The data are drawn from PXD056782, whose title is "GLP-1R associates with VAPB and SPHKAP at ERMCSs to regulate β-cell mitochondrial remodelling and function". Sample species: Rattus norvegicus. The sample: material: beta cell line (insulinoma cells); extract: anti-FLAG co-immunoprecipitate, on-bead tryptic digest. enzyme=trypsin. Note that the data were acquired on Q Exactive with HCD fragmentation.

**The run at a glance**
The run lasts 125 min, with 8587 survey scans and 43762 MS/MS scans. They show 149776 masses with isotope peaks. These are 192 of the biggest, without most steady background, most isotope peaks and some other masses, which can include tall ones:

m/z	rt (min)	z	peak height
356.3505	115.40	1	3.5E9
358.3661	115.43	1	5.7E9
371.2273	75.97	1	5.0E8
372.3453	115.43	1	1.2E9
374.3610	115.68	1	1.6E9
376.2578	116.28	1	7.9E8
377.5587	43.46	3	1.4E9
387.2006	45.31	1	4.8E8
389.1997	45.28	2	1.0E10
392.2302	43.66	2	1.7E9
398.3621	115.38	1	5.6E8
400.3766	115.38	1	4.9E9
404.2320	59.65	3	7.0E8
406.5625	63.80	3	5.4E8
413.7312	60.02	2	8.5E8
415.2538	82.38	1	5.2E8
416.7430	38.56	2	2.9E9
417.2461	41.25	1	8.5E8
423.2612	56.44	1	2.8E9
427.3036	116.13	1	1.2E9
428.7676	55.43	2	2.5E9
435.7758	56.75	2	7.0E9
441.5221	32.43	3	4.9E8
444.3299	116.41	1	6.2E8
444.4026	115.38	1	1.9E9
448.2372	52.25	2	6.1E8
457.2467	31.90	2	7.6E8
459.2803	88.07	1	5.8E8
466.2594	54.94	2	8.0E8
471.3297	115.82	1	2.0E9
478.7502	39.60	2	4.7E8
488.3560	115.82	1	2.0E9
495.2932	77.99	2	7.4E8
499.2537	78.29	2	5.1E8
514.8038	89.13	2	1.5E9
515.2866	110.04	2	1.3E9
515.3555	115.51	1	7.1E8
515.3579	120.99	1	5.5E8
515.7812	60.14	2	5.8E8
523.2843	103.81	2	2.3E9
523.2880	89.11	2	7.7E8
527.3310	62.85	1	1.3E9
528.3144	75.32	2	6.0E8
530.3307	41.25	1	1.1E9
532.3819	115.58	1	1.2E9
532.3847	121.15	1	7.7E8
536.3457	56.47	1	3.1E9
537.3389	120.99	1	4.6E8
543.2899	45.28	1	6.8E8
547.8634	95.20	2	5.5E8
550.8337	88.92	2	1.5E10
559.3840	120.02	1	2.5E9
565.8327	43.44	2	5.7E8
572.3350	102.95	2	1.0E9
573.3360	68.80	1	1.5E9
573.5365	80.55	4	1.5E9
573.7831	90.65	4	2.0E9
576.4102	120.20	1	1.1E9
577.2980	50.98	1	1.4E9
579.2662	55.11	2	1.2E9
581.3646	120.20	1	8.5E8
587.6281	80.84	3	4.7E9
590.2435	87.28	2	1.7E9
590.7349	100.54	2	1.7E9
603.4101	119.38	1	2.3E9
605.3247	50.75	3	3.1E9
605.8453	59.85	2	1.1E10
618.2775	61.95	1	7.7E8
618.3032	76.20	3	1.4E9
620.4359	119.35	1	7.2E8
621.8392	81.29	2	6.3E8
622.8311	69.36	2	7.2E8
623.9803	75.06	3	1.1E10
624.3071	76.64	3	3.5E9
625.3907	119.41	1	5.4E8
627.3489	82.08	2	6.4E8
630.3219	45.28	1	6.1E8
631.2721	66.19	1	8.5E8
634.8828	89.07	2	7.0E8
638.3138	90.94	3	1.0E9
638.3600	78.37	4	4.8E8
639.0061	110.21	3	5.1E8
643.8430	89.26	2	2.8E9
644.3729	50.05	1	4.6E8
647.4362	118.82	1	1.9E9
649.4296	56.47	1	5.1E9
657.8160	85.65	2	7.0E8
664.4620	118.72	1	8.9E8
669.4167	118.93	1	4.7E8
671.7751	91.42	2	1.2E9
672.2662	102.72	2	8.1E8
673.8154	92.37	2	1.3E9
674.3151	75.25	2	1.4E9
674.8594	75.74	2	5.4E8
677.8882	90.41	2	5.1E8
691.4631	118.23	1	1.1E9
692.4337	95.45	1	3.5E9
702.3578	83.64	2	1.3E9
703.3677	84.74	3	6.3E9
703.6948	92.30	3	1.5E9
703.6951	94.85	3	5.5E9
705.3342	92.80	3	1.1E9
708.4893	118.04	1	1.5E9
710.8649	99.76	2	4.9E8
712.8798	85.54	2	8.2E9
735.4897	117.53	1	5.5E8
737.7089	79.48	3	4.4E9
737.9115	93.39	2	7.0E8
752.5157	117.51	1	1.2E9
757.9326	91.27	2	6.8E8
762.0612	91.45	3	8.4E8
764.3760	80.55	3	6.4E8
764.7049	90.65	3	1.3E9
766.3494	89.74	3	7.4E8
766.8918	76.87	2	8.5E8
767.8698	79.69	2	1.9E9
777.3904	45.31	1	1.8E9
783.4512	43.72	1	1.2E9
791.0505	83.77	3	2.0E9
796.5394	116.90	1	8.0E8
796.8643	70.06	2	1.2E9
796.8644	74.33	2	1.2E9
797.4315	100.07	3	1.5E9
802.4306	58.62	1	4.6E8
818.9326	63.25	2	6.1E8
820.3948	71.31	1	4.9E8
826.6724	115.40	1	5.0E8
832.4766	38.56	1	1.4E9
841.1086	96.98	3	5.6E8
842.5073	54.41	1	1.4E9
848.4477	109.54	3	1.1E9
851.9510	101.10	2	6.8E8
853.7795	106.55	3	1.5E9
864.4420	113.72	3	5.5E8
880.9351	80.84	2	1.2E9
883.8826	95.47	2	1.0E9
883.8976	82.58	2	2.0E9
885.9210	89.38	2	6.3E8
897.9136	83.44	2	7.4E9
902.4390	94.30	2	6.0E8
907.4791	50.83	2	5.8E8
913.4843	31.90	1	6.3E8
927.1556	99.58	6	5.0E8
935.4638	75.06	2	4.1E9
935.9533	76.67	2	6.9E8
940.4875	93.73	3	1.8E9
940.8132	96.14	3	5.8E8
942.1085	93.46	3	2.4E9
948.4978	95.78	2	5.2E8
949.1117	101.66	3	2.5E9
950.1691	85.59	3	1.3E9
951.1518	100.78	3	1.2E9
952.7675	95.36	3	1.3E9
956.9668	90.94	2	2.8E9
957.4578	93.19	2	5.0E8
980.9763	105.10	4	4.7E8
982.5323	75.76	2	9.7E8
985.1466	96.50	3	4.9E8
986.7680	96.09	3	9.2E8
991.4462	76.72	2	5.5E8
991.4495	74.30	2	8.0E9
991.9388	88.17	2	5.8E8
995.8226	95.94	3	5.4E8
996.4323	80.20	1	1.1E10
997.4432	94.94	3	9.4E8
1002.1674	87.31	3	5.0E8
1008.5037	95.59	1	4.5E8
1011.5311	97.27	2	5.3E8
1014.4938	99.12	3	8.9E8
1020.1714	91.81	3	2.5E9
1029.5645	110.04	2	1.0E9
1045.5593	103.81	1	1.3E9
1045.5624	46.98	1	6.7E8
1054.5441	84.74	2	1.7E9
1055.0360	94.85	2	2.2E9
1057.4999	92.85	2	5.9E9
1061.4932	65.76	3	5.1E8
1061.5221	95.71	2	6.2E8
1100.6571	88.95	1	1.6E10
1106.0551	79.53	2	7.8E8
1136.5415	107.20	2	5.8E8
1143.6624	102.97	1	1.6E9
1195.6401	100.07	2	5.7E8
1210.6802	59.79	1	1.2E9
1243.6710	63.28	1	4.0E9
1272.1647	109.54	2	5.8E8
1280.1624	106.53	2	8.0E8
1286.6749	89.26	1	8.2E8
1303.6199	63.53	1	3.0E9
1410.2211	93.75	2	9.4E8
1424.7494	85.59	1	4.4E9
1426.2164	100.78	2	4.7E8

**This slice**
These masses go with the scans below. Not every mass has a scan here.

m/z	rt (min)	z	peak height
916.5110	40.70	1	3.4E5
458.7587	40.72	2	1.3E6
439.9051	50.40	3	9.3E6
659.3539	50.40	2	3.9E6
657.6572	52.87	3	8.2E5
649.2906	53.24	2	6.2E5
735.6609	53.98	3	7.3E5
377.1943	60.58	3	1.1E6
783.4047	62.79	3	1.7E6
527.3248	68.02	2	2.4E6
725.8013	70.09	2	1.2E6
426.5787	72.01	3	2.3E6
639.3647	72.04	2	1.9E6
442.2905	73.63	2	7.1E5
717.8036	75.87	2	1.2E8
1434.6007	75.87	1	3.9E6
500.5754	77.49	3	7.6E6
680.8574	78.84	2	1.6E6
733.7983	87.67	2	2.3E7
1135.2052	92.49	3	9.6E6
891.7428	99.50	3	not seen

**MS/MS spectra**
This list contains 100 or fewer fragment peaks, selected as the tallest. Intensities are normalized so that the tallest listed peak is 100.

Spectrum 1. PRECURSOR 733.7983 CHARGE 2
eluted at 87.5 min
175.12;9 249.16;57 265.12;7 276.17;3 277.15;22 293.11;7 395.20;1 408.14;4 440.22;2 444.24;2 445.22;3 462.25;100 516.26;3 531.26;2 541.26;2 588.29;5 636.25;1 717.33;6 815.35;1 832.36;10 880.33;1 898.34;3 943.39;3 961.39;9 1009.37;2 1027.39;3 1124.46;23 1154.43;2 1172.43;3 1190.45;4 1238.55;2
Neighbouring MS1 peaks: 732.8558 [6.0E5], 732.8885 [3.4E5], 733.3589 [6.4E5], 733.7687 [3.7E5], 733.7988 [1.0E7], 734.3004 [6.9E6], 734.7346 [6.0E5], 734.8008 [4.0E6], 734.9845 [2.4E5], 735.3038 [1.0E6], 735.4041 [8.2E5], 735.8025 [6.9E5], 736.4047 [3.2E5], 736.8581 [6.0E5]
Peptide candidates:
1) YLYEDEGC[Dioxidation]WTR (highly likely)
Fragment annotation: 175.12 = y1+; 276.17 = y2+; 462.25 = y3+; 898.34 = y7+; 1027.39 = y8+; 1190.45 = y9+; 277.15 = b2+; 440.22 = b3+; 444.24 = y3-H2O+; 445.22 = y3-NH3+; 636.25 = y5-H2O+; 880.33 = y7-H2O+; 1009.37 = y8-H2O+; 1172.43 = y9-H2O+; 249.16 = a2+; 265.12 = YE-CO internal; 293.11 = YE internal; 408.14 = YED internal

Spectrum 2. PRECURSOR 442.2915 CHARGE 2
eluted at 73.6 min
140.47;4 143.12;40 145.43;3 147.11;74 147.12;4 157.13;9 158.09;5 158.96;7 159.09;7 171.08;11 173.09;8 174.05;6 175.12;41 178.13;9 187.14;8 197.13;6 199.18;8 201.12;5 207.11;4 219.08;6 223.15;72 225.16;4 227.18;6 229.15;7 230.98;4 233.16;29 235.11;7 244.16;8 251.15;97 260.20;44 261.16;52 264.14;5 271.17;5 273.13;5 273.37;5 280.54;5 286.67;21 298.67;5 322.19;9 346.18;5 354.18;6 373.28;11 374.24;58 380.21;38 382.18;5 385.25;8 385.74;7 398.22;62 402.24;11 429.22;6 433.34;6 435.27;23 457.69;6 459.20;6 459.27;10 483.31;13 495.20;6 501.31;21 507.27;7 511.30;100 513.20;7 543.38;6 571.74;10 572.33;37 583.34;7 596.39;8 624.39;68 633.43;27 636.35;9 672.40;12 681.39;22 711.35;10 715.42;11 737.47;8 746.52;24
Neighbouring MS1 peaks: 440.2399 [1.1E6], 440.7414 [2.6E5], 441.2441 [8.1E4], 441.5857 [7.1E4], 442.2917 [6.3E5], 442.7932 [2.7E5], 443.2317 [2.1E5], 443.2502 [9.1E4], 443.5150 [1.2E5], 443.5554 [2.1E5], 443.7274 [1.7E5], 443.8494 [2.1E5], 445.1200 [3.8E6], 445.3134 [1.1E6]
Peptide candidates:
1) HLFLLLK (almost certain)
Fragment annotation: 147.11 = y1+; 260.20 = y2+; 373.28 = y3+; 633.43 = y5+; 746.52 = y6+; 251.15 = b2+; 398.22 = b3+; 511.30 = b4+; 624.39 = b5+; 737.47 = b6+; 380.21 = b3-H2O+; 223.15 = a2+; 483.31 = a4+; 596.39 = a5+; 199.18 = LL-CO internal; 227.18 = LL internal; 233.16 = LF-CO internal; 261.16 = LF internal; 374.24 = LFL internal

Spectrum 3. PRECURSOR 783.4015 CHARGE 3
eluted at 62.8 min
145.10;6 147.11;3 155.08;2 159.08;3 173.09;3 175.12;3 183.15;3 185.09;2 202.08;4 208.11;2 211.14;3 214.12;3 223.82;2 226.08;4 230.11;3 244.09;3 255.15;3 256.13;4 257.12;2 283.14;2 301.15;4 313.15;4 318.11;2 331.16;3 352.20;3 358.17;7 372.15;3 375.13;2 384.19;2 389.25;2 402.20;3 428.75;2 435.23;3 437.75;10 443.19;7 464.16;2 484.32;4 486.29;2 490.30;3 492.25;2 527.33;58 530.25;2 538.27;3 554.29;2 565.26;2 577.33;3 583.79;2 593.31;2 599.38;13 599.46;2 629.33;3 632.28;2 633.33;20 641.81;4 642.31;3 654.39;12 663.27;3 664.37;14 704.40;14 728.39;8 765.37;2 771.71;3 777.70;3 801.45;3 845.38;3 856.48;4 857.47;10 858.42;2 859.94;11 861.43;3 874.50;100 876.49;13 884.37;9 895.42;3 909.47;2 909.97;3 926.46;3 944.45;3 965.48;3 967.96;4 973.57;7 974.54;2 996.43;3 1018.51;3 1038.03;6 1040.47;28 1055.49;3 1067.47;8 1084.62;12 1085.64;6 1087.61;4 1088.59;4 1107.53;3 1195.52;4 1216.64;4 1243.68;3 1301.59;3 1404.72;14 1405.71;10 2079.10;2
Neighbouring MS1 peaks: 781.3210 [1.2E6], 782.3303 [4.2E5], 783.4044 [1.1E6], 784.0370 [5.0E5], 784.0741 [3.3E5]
Peptide candidates:
1) ATTGAQVSNLGMENVPLSSTNKK isolated at M+1 (almost certain)
Fragment annotation: 147.11 = y1+; 389.25 = y3+; 490.30 = y4+; 577.33 = y5+; 664.37 = y6+; 874.50 = y8+; 437.75 = y8++; 973.57 = y9+; 1087.61 = y10+; 1216.64 = y11+; 1404.72 = y13+; 859.94 = y16++; 909.47 = y17++; 173.09 = b2+; 331.16 = b4+; 402.20 = b5+; 530.25 = b6+; 629.33 = b7+; 856.48 = y8-H2O+; 857.47 = y8-NH3+; 428.75 = y8-H2O++; 155.08 = b2-H2O+; 256.13 = b3-H2O+; 313.15 = b4-H2O+; 384.19 = b5-H2O+; 926.46 = b10-NH3+; 145.10 = a2+; 230.11 = TGA internal; 257.12 = GAQ internal; 283.14 = VSN-H2O internal; 301.15 = VSN internal; 318.11 = GME internal; 358.17 = TGAQ internal; 375.13 = MEN internal; 909.97 = y17++ isotope

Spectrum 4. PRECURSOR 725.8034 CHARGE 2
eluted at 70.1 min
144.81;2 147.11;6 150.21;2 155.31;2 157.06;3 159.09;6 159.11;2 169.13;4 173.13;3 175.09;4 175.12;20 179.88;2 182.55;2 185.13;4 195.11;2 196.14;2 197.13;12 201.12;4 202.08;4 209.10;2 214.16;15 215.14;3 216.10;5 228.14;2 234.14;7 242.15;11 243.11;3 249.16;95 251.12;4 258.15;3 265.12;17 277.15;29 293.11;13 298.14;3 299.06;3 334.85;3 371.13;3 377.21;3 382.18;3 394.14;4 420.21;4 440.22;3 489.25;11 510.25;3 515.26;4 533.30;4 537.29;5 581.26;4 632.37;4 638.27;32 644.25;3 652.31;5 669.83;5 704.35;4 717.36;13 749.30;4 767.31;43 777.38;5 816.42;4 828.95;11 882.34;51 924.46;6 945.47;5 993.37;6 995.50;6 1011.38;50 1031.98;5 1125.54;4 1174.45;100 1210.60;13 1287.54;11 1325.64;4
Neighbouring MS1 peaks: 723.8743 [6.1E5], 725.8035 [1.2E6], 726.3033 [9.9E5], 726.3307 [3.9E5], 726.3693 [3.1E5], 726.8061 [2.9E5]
Against scan 1, the neutral mass is about 15.99 Da lighter. Shared peaks include scan 1's b2+, b3+ and y1+. Shifted by that mass: scan 1's y7+ to 882.34, y8+ to 1011.38, y9+ to 1174.45.
Peptide candidates:
1) YLYEDEGCW[Oxidation]TR (more likely than not)
Fragment annotation: 175.12 = y1+; 581.26 = y4+; 638.27 = y5+; 767.31 = y6+; 882.34 = y7+; 1011.38 = y8+; 1174.45 = y9+; 1287.54 = y10+; 277.15 = b2+; 440.22 = b3+; 749.30 = y6-H2O+; 993.37 = y8-H2O+; 249.16 = a2+; 265.12 = YE-CO internal; 293.11 = YE internal; 159.09 = imm W

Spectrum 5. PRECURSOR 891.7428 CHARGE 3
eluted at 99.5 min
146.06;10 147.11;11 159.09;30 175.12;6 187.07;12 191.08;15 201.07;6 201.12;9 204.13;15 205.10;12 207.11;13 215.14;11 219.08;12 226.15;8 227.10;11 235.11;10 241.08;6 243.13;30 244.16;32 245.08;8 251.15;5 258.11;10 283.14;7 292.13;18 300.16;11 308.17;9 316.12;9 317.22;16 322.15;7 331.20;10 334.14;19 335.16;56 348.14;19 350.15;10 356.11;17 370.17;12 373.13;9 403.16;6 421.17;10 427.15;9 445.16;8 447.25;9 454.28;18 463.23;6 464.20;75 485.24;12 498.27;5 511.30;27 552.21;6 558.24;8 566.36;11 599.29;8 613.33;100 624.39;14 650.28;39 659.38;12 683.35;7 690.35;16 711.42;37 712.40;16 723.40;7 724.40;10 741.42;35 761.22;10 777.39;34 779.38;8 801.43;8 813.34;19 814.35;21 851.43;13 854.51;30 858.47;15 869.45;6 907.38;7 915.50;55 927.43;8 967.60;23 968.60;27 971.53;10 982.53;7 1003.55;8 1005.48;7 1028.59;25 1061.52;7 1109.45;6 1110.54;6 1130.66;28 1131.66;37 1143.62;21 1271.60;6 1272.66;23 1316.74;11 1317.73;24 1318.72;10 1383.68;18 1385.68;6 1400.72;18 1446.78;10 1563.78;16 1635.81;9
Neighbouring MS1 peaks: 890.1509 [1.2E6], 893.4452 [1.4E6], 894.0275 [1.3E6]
Peptide candidates:
1) MSFGEIEEDAYQEDLGFSLGHLGK isolated at M+1 (highly likely)
Fragment annotation: 147.11 = y1+; 204.13 = y2+; 317.22 = y3+; 454.28 = y4+; 511.30 = y5+; 624.39 = y6+; 711.42 = y7+; 858.47 = y8+; 915.50 = y9+; 1028.59 = y10+; 1143.62 = y11+; 1272.66 = y12+; 1400.72 = y13+; 1563.78 = y14+; 219.08 = b2+; 552.21 = b5+; 1109.45 = b10+; 1383.68 = y13-NH3+; 201.07 = b2-H2O+; 348.14 = b3-H2O+; 191.08 = a2+; 292.13 = SFG internal; 300.16 = GEI internal; 308.17 = LGH internal; 316.12 = EDA internal; 334.14 = FGE internal; 373.13 = QED internal; 403.16 = YQE-H2O internal; 421.17 = YQE internal; 445.16 = EEDA internal

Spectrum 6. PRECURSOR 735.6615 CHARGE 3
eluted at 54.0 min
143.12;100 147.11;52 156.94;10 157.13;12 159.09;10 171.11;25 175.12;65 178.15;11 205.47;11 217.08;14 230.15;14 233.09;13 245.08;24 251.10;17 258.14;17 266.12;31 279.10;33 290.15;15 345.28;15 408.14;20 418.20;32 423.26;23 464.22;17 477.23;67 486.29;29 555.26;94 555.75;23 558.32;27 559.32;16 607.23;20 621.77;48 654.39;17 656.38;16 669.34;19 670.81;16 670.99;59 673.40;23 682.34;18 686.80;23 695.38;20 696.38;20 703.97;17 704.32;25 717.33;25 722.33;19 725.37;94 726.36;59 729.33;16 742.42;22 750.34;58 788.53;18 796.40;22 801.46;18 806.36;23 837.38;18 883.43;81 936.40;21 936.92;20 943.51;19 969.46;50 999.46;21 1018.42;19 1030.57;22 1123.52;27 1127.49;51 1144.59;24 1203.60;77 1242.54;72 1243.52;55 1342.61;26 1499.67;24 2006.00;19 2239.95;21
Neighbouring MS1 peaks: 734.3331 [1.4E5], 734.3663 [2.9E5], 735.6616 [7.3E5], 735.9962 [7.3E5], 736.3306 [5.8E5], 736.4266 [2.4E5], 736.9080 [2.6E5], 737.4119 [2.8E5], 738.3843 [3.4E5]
Peptide candidates:
1) AVYDEQGTVDEDSAGLHQDR (almost certain)
Fragment annotation: 175.12 = y1+; 290.15 = y2+; 418.20 = y3+; 555.26 = y4+; 725.37 = y6+; 796.40 = y7+; 883.43 = y8+; 1127.49 = y10+; 1242.54 = y11+; 621.77 = y11++; 1499.67 = y14+; 750.34 = y14++; 936.40 = y17++; 171.11 = b2+; 555.75 = y10-NH3++; 143.12 = a2+; 258.14 = GTV internal; 408.14 = YDE internal

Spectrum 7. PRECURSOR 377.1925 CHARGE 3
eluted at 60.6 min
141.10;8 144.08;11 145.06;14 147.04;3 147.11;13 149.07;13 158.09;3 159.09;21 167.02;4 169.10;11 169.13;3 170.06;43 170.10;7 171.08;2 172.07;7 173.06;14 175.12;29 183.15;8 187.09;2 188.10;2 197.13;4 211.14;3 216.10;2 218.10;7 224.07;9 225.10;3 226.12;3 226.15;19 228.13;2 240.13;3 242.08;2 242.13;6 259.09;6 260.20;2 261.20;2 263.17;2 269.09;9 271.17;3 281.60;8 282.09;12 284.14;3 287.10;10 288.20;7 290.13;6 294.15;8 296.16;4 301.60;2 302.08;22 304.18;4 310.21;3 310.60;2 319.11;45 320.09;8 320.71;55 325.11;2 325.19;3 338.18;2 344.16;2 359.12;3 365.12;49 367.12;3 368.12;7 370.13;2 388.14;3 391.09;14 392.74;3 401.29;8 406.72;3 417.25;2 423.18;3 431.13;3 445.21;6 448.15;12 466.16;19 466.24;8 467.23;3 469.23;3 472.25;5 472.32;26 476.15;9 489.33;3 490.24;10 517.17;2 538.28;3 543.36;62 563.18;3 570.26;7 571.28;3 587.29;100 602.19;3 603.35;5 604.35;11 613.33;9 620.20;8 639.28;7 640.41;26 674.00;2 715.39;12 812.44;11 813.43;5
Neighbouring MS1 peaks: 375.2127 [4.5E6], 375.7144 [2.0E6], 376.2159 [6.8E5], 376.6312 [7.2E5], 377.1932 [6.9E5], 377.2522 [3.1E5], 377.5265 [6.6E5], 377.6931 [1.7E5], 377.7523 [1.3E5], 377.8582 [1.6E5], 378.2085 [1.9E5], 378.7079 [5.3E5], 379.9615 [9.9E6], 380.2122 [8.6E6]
Peptide candidates:
1) WMPKPWER (almost certain)
Fragment annotation: 175.12 = y1+; 490.24 = y3+; 587.29 = y4+; 294.15 = y4++; 715.39 = y5+; 812.44 = y6+; 406.72 = y6++; 472.25 = y7++; 158.09 = y1-NH3+; 570.26 = y4-NH3+; 469.23 = b7-H2O++; 290.13 = a2+; 159.09 = imm W

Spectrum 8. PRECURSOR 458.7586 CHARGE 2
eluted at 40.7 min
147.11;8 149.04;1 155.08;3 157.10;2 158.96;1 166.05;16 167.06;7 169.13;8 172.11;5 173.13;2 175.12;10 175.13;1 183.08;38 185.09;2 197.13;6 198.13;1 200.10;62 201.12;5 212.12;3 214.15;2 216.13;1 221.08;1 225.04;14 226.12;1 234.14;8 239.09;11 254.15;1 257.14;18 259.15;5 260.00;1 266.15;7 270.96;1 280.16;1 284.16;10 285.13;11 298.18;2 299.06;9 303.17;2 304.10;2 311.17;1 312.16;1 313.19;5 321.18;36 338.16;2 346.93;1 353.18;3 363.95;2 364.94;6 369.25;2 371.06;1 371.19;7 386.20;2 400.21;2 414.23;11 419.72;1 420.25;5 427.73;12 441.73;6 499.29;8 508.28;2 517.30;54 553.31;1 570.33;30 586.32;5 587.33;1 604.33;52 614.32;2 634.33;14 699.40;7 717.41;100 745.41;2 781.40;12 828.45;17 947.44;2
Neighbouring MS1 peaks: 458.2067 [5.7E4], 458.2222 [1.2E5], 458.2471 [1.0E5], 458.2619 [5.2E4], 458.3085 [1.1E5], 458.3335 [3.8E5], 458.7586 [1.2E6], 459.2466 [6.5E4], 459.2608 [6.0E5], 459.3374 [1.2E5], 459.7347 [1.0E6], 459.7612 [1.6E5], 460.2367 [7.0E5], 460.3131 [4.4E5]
Peptide candidates:
1) AQLSPVSSK (almost certain)
Fragment annotation: 147.11 = y1+; 234.14 = y2+; 321.18 = y3+; 420.25 = y4+; 517.30 = y5+; 259.15 = y5++; 604.33 = y6+; 717.41 = y7+; 200.10 = b2+; 313.19 = b3+; 400.21 = b4+; 216.13 = y2-H2O+; 499.29 = y5-H2O+; 586.32 = y6-H2O+; 699.40 = y7-H2O+; 828.45 = y8-NH3+; 414.23 = y8-H2O++; 183.08 = b2-NH3+; 172.11 = a2+; 157.10 = SP-CO internal; 169.13 = PV-CO internal; 173.13 = LS-CO internal; 185.09 = SP internal; 197.13 = PV internal; 201.12 = LS internal; 266.15 = SPV-H2O internal; 280.16 = LSP-H2O internal; 284.16 = SPV internal; 298.18 = LSP internal; 371.19 = SPVS internal

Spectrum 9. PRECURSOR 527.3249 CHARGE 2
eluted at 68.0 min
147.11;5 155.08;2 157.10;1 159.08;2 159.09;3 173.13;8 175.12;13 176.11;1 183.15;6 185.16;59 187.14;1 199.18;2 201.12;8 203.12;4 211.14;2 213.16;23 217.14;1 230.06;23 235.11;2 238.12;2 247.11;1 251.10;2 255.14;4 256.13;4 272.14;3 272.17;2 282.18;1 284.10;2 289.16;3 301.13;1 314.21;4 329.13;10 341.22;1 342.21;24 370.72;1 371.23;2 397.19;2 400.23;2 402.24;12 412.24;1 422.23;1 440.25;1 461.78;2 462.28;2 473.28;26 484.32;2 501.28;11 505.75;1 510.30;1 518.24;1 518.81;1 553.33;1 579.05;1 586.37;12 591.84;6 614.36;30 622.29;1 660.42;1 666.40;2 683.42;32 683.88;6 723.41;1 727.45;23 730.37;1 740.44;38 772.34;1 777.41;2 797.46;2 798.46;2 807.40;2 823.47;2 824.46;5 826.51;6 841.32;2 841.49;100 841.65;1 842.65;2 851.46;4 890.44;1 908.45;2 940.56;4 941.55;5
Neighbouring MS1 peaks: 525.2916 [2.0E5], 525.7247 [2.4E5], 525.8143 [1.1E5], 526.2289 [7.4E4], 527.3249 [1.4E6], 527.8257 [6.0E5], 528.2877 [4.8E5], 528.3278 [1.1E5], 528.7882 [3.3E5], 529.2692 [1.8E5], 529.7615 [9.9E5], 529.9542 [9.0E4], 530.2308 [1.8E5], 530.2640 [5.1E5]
Peptide candidates:
1) LVTGPLALNR (almost certain)
Fragment annotation: 175.12 = y1+; 289.16 = y2+; 402.24 = y3+; 473.28 = y4+; 586.37 = y5+; 683.42 = y6+; 342.21 = y6++; 740.44 = y7+; 370.72 = y7++; 841.49 = y8+; 940.56 = y9+; 213.16 = b2+; 314.21 = b3+; 371.23 = b4+; 272.14 = y2-NH3+; 666.40 = y6-NH3+; 723.41 = y7-NH3+; 823.47 = y8-H2O+; 824.46 = y8-NH3+; 412.24 = y8-H2O++; 461.78 = y9-H2O++; 185.16 = a2+; 518.81 = p-NH3++; 155.08 = GP internal; 159.08 = TG internal; 173.13 = VT-CO internal; 183.15 = PL-CO internal; 201.12 = VT internal; 211.14 = PL internal; 238.12 = TGP-H2O internal; 256.13 = TGP internal; 282.18 = PLA internal

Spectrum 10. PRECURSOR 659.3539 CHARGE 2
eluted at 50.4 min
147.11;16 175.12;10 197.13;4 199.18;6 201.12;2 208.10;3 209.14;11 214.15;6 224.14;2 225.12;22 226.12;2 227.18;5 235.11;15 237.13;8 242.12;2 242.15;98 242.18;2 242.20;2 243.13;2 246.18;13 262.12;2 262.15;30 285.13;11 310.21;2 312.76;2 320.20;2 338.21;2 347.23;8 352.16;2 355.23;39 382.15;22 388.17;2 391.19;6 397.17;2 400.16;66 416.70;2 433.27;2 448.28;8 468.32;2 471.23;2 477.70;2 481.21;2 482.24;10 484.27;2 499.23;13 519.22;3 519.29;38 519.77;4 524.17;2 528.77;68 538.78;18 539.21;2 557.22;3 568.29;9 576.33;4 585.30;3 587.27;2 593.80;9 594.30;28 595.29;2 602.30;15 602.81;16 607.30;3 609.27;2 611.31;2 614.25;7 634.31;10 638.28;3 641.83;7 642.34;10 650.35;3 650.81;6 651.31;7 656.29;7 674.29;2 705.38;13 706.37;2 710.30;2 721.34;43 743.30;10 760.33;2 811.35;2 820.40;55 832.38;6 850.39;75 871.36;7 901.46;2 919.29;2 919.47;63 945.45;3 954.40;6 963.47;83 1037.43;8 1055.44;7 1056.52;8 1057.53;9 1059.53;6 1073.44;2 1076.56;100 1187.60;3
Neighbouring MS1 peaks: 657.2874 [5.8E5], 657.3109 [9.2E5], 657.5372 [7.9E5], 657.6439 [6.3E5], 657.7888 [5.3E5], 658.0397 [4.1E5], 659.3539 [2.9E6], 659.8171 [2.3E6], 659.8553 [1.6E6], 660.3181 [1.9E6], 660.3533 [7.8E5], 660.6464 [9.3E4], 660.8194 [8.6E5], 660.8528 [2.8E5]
Peptide candidates:
1) LQLLESDKESR (almost certain)
Fragment annotation: 175.12 = y1+; 262.15 = y2+; 391.19 = y3+; 519.29 = y4+; 634.31 = y5+; 721.34 = y6+; 850.39 = y7+; 963.47 = y8+; 482.24 = y8++; 1076.56 = y9+; 538.78 = y9++; 602.81 = y10++; 242.15 = b2+; 355.23 = b3+; 468.32 = b4+; 832.38 = y7-H2O+; 945.45 = y8-H2O+; 1059.53 = y9-NH3+; 593.80 = y10-H2O++; 594.30 = y10-NH3++; 224.14 = b2-H2O+; 225.12 = b2-NH3+; 338.21 = b3-NH3+; 214.15 = a2+; 650.35 = p-H2O++; 199.18 = LL-CO internal; 227.18 = LL internal; 243.13 = LE internal

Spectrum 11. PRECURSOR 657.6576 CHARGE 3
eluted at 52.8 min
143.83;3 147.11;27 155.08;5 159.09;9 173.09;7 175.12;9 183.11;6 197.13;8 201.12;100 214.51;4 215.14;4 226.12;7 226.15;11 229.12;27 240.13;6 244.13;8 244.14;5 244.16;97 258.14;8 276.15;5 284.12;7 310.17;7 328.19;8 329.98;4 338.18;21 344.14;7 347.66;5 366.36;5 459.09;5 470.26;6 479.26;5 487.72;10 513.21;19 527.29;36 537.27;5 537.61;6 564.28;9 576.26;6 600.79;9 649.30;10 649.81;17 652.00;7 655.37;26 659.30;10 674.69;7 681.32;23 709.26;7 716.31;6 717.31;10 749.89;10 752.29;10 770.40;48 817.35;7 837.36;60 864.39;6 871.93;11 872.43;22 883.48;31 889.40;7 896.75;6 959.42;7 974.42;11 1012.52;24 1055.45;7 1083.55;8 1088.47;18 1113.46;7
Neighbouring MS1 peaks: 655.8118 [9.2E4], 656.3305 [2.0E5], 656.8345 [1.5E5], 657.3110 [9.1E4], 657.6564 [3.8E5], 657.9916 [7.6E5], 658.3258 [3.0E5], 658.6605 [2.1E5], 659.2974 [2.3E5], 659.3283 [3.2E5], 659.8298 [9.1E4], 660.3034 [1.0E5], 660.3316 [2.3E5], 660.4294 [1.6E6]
Peptide candidates:
1) DLDEKDTAAELDKGPEPK (almost certain)
Fragment annotation: 147.11 = y1+; 244.16 = y2+; 470.26 = y4+; 655.37 = y6+; 328.19 = y6++; 770.40 = y7+; 883.48 = y8+; 1012.52 = y9+; 1083.55 = y10+; 749.89 = y14++; 871.93 = y16++; 229.12 = b2+; 344.14 = b3+; 716.31 = b6+; 817.35 = b7+; 959.42 = b9+; 1088.47 = b10+; 864.39 = b16++; 226.15 = y2-H2O+; 201.12 = a2+; 155.08 = GP internal; 173.09 = TA internal; 240.13 = EK-H2O internal; 244.13 = KD internal; 258.14 = EK internal; 284.12 = GPE internal; 872.43 = y16++ isotope

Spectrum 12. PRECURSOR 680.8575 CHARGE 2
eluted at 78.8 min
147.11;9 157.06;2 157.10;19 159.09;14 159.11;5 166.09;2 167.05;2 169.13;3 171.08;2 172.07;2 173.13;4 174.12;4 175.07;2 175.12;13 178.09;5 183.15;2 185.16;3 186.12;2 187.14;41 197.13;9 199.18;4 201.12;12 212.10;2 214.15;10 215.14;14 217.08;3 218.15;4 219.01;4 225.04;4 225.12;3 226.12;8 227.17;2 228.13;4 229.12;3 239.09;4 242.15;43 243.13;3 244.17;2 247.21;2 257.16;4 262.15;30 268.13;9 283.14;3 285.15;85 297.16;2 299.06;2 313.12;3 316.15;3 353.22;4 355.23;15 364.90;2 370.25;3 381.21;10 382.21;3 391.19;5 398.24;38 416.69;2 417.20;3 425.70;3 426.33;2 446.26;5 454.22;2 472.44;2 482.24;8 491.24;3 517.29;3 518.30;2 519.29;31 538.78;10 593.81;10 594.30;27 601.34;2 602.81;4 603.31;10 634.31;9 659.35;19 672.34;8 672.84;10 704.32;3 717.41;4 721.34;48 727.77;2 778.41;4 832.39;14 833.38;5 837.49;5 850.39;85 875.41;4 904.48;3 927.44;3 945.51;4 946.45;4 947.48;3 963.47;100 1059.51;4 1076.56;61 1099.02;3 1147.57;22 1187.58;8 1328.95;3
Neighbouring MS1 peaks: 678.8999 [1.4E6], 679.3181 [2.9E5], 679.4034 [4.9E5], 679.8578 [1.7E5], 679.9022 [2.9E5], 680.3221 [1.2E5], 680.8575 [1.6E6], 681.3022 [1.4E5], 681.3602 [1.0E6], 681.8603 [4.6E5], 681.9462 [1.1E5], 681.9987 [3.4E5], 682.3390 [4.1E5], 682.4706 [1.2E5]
Compared with scan 10, the neutral mass is about 43.01 Da heavier. Shared peaks include that scan's y5+, y6+, y7+, y8+, y8++, y9+, y9++ and y10++. Moved by the same mass: scan 10's b2+ to 285.15, b3+ to 398.24.
Peptide candidates:
1) [Carbamyl]-LQLLESDKESR (highly likely)
Fragment annotation: 175.12 = y1+; 262.15 = y2+; 391.19 = y3+; 519.29 = y4+; 634.31 = y5+; 721.34 = y6+; 850.39 = y7+; 425.70 = y7++; 963.47 = y8+; 482.24 = y8++; 1076.56 = y9+; 538.78 = y9++; 602.81 = y10++; 157.10 = b1+; 285.15 = b2+; 398.24 = b3+; 593.81 = b10++; 704.32 = y6-NH3+; 416.69 = y7-H2O++; 946.45 = y8-NH3+; 1187.58 = y10-NH3+; 594.30 = y10-NH3++; 268.13 = b2-NH3+; 381.21 = b3-NH3+; 257.16 = a2+; 370.25 = a3+; 672.34 = p-NH3++; 199.18 = LL-CO internal; 214.15 = QL-CO internal; 215.14 = LE-CO internal; 217.08 = ES internal; 225.12 = LE-H2O internal; 227.17 = LL internal; 242.15 = QL internal; 243.13 = LE internal; 355.23 = QLL internal; 672.84 = p-NH3++ isotope

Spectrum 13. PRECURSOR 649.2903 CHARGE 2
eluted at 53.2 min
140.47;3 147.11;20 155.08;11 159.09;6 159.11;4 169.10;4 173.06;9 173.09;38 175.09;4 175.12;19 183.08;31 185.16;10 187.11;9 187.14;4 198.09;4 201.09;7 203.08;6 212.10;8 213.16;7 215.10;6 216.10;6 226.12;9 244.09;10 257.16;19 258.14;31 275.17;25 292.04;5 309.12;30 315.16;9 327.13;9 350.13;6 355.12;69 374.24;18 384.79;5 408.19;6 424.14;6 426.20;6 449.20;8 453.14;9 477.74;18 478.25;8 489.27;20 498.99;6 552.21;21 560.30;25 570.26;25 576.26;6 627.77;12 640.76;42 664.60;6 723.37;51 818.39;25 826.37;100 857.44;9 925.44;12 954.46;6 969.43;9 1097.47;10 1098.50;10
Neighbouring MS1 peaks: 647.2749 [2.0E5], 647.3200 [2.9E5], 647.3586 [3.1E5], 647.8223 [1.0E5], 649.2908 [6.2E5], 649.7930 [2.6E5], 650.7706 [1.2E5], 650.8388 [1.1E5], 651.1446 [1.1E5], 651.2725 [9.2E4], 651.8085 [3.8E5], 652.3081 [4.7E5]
Peptide candidates:
1) EAGDVCYADVQK (almost certain)
Fragment annotation: 147.11 = y1+; 275.17 = y2+; 374.24 = y3+; 489.27 = y4+; 560.30 = y5+; 723.37 = y6+; 826.37 = y7+; 925.44 = y8+; 201.09 = b2+; 257.16 = y2-H2O+; 258.14 = y2-NH3+; 576.26 = y11-NH3++; 183.08 = b2-H2O+; 355.12 = b4-H2O+; 173.09 = a2+; 173.06 = GD internal; 175.09 = VC-CO internal; 187.11 = DV-CO internal; 203.08 = VC internal; 215.10 = DV internal; 244.09 = AGD internal; 350.13 = YAD internal; 449.20 = YADV internal; 453.14 = CYAD internal

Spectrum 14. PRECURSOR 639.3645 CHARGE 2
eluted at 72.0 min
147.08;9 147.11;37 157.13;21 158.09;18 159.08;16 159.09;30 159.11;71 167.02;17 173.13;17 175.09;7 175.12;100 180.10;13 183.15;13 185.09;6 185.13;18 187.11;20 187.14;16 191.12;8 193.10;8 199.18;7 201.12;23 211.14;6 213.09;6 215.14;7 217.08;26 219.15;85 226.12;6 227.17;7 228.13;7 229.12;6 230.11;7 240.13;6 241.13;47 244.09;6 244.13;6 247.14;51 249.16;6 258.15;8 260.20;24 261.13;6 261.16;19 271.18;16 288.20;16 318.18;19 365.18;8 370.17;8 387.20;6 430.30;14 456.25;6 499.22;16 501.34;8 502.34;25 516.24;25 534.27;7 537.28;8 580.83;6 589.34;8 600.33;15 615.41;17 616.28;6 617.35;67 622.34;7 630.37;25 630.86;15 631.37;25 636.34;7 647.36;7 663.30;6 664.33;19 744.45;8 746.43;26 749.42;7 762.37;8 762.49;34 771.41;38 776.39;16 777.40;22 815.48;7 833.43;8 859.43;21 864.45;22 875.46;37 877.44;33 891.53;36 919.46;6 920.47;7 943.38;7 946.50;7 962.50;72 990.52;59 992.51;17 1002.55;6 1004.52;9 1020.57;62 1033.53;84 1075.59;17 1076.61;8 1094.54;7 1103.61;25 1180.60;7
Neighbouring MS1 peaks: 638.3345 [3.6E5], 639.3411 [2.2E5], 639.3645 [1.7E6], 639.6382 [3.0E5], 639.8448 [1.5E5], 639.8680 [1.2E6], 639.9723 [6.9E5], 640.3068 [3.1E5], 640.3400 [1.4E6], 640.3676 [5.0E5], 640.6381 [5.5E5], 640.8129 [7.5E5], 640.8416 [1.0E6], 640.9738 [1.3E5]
Peptide candidates:
1) TREEFLTLIR (almost certain)
Fragment annotation: 175.12 = y1+; 288.20 = y2+; 502.34 = y4+; 762.49 = y6+; 891.53 = y7+; 1020.57 = y8+; 258.15 = b2+; 387.20 = b3+; 516.24 = b4+; 776.39 = b6+; 877.44 = b7+; 990.52 = b8+; 1103.61 = b9+; 158.09 = y1-NH3+; 271.18 = y2-NH3+; 241.13 = b2-NH3+; 370.17 = b3-NH3+; 499.22 = b4-NH3+; 859.43 = b7-H2O+; 630.86 = p-NH3++

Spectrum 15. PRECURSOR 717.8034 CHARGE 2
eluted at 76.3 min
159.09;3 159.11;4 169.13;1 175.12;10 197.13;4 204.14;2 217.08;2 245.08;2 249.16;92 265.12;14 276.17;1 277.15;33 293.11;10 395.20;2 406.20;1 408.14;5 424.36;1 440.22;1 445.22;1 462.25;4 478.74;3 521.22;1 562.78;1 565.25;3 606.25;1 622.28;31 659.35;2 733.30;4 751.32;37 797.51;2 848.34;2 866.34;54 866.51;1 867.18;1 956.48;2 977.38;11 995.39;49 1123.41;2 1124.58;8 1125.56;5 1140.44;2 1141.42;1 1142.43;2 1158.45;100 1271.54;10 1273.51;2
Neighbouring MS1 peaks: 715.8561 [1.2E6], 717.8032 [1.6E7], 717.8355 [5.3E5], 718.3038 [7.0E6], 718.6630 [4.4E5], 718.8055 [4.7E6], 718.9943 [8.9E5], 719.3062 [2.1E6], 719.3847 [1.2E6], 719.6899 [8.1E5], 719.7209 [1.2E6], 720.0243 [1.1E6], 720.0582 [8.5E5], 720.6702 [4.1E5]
Compared with scan 1, this peptide measures about 31.99 Da lighter. Shared peaks include that scan's b2+, b3+, y1+, y2+ and y3+. Moved by the same mass: that scan's y7+ to 866.34, y8+ to 995.39, y9+ to 1158.45.
Peptide candidates:
1) YLYEDEGCWTR (almost certain)
Fragment annotation: 175.12 = y1+; 276.17 = y2+; 462.25 = y3+; 565.25 = y4+; 622.28 = y5+; 751.32 = y6+; 866.34 = y7+; 995.39 = y8+; 1158.45 = y9+; 1271.54 = y10+; 277.15 = b2+; 440.22 = b3+; 445.22 = y3-NH3+; 733.30 = y6-H2O+; 848.34 = y7-H2O+; 977.38 = y8-H2O+; 1140.44 = y9-H2O+; 1141.42 = b9-H2O+; 249.16 = a2+; 217.08 = ED-CO internal; 245.08 = ED internal; 265.12 = YE-CO internal; 293.11 = YE internal; 406.20 = LYE internal; 408.14 = YED internal; 521.22 = LYED internal; 159.09 = imm W; 1142.43 = b9-H2O+ isotope

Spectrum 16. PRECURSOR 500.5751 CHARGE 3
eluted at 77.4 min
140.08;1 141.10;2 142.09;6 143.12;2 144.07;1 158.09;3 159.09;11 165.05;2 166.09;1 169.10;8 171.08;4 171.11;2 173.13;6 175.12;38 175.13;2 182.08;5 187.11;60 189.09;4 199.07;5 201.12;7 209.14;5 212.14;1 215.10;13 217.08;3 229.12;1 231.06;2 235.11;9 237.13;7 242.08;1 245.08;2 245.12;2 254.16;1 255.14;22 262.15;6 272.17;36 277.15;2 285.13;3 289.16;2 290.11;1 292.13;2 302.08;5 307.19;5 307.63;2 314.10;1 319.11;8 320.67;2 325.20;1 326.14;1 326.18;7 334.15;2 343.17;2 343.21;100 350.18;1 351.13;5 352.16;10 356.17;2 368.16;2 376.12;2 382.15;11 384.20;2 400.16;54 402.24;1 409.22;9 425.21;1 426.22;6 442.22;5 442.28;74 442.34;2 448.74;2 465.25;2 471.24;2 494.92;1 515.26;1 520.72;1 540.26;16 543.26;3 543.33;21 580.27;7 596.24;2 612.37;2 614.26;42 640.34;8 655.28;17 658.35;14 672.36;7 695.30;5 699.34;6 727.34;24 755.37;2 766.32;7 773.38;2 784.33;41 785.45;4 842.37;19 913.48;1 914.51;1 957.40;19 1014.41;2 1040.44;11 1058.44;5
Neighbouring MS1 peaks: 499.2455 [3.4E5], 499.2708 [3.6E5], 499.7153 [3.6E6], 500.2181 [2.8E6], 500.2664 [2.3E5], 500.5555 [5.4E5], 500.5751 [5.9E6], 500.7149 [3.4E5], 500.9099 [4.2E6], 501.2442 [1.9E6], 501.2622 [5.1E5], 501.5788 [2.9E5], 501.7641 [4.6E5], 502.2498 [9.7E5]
Peptide candidates:
1) DFHVDLDDTVAPR (almost certain)
Fragment annotation: 175.12 = y1+; 272.17 = y2+; 343.21 = y3+; 442.28 = y4+; 543.33 = y5+; 658.35 = y6+; 773.38 = y7+; 400.16 = b3+; 614.26 = b5+; 307.63 = b5++; 727.34 = b6+; 842.37 = b7+; 957.40 = b8+; 1058.44 = b9+; 158.09 = y1-NH3+; 254.16 = y2-H2O+; 255.14 = y2-NH3+; 325.20 = y3-H2O+; 326.18 = y3-NH3+; 640.34 = y6-H2O+; 320.67 = y6-H2O++; 755.37 = y7-H2O+; 382.15 = b3-H2O+; 596.24 = b5-H2O+; 1040.44 = b9-H2O+; 520.72 = b9-H2O++; 235.11 = a2+; 699.34 = a6+; 141.10 = AP-CO internal; 143.12 = VA-CO internal; 169.10 = AP internal; 171.11 = VA internal; 173.13 = TV-CO internal; 187.11 = VD-CO internal; 189.09 = DT-CO internal; 199.07 = DT-H2O internal; 201.12 = TV internal; 209.14 = HV-CO internal; 215.10 = VD internal; 217.08 = DT internal; 229.12 = DL internal; 231.06 = DD internal; 237.13 = HV internal; 285.13 = FH internal; 352.16 = HVD internal; 384.20 = FHV internal; 465.25 = HVDL internal

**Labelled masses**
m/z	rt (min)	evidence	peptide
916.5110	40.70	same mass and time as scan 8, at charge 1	AQLSPVSSK
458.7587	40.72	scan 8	AQLSPVSSK
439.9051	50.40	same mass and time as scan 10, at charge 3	LQLLESDKESR
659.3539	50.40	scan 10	LQLLESDKESR
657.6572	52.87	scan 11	DLDEKDTAAELDKGPEPK
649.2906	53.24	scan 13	EAGDVCYADVQK
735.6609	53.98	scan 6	AVYDEQGTVDEDSAGLHQDR
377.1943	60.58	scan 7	WMPKPWER
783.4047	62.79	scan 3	ATTGAQVSNLGMENVPLSSTNKK isolated at M+1
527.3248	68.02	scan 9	LVTGPLALNR
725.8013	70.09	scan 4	YLYEDEGCW[Oxidation]TR (uncertain)
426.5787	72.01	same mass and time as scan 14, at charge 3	TREEFLTLIR
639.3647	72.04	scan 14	TREEFLTLIR
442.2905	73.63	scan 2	HLFLLLK
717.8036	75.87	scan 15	YLYEDEGCWTR
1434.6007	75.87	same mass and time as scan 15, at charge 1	YLYEDEGCWTR
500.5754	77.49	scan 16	DFHVDLDDTVAPR
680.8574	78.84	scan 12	[Carbamyl]-LQLLESDKESR
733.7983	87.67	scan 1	YLYEDEGC[Dioxidation]WTR
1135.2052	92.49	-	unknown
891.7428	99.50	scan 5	MSFGEIEEDAYQEDLGFSLGHLGK isolated at M+1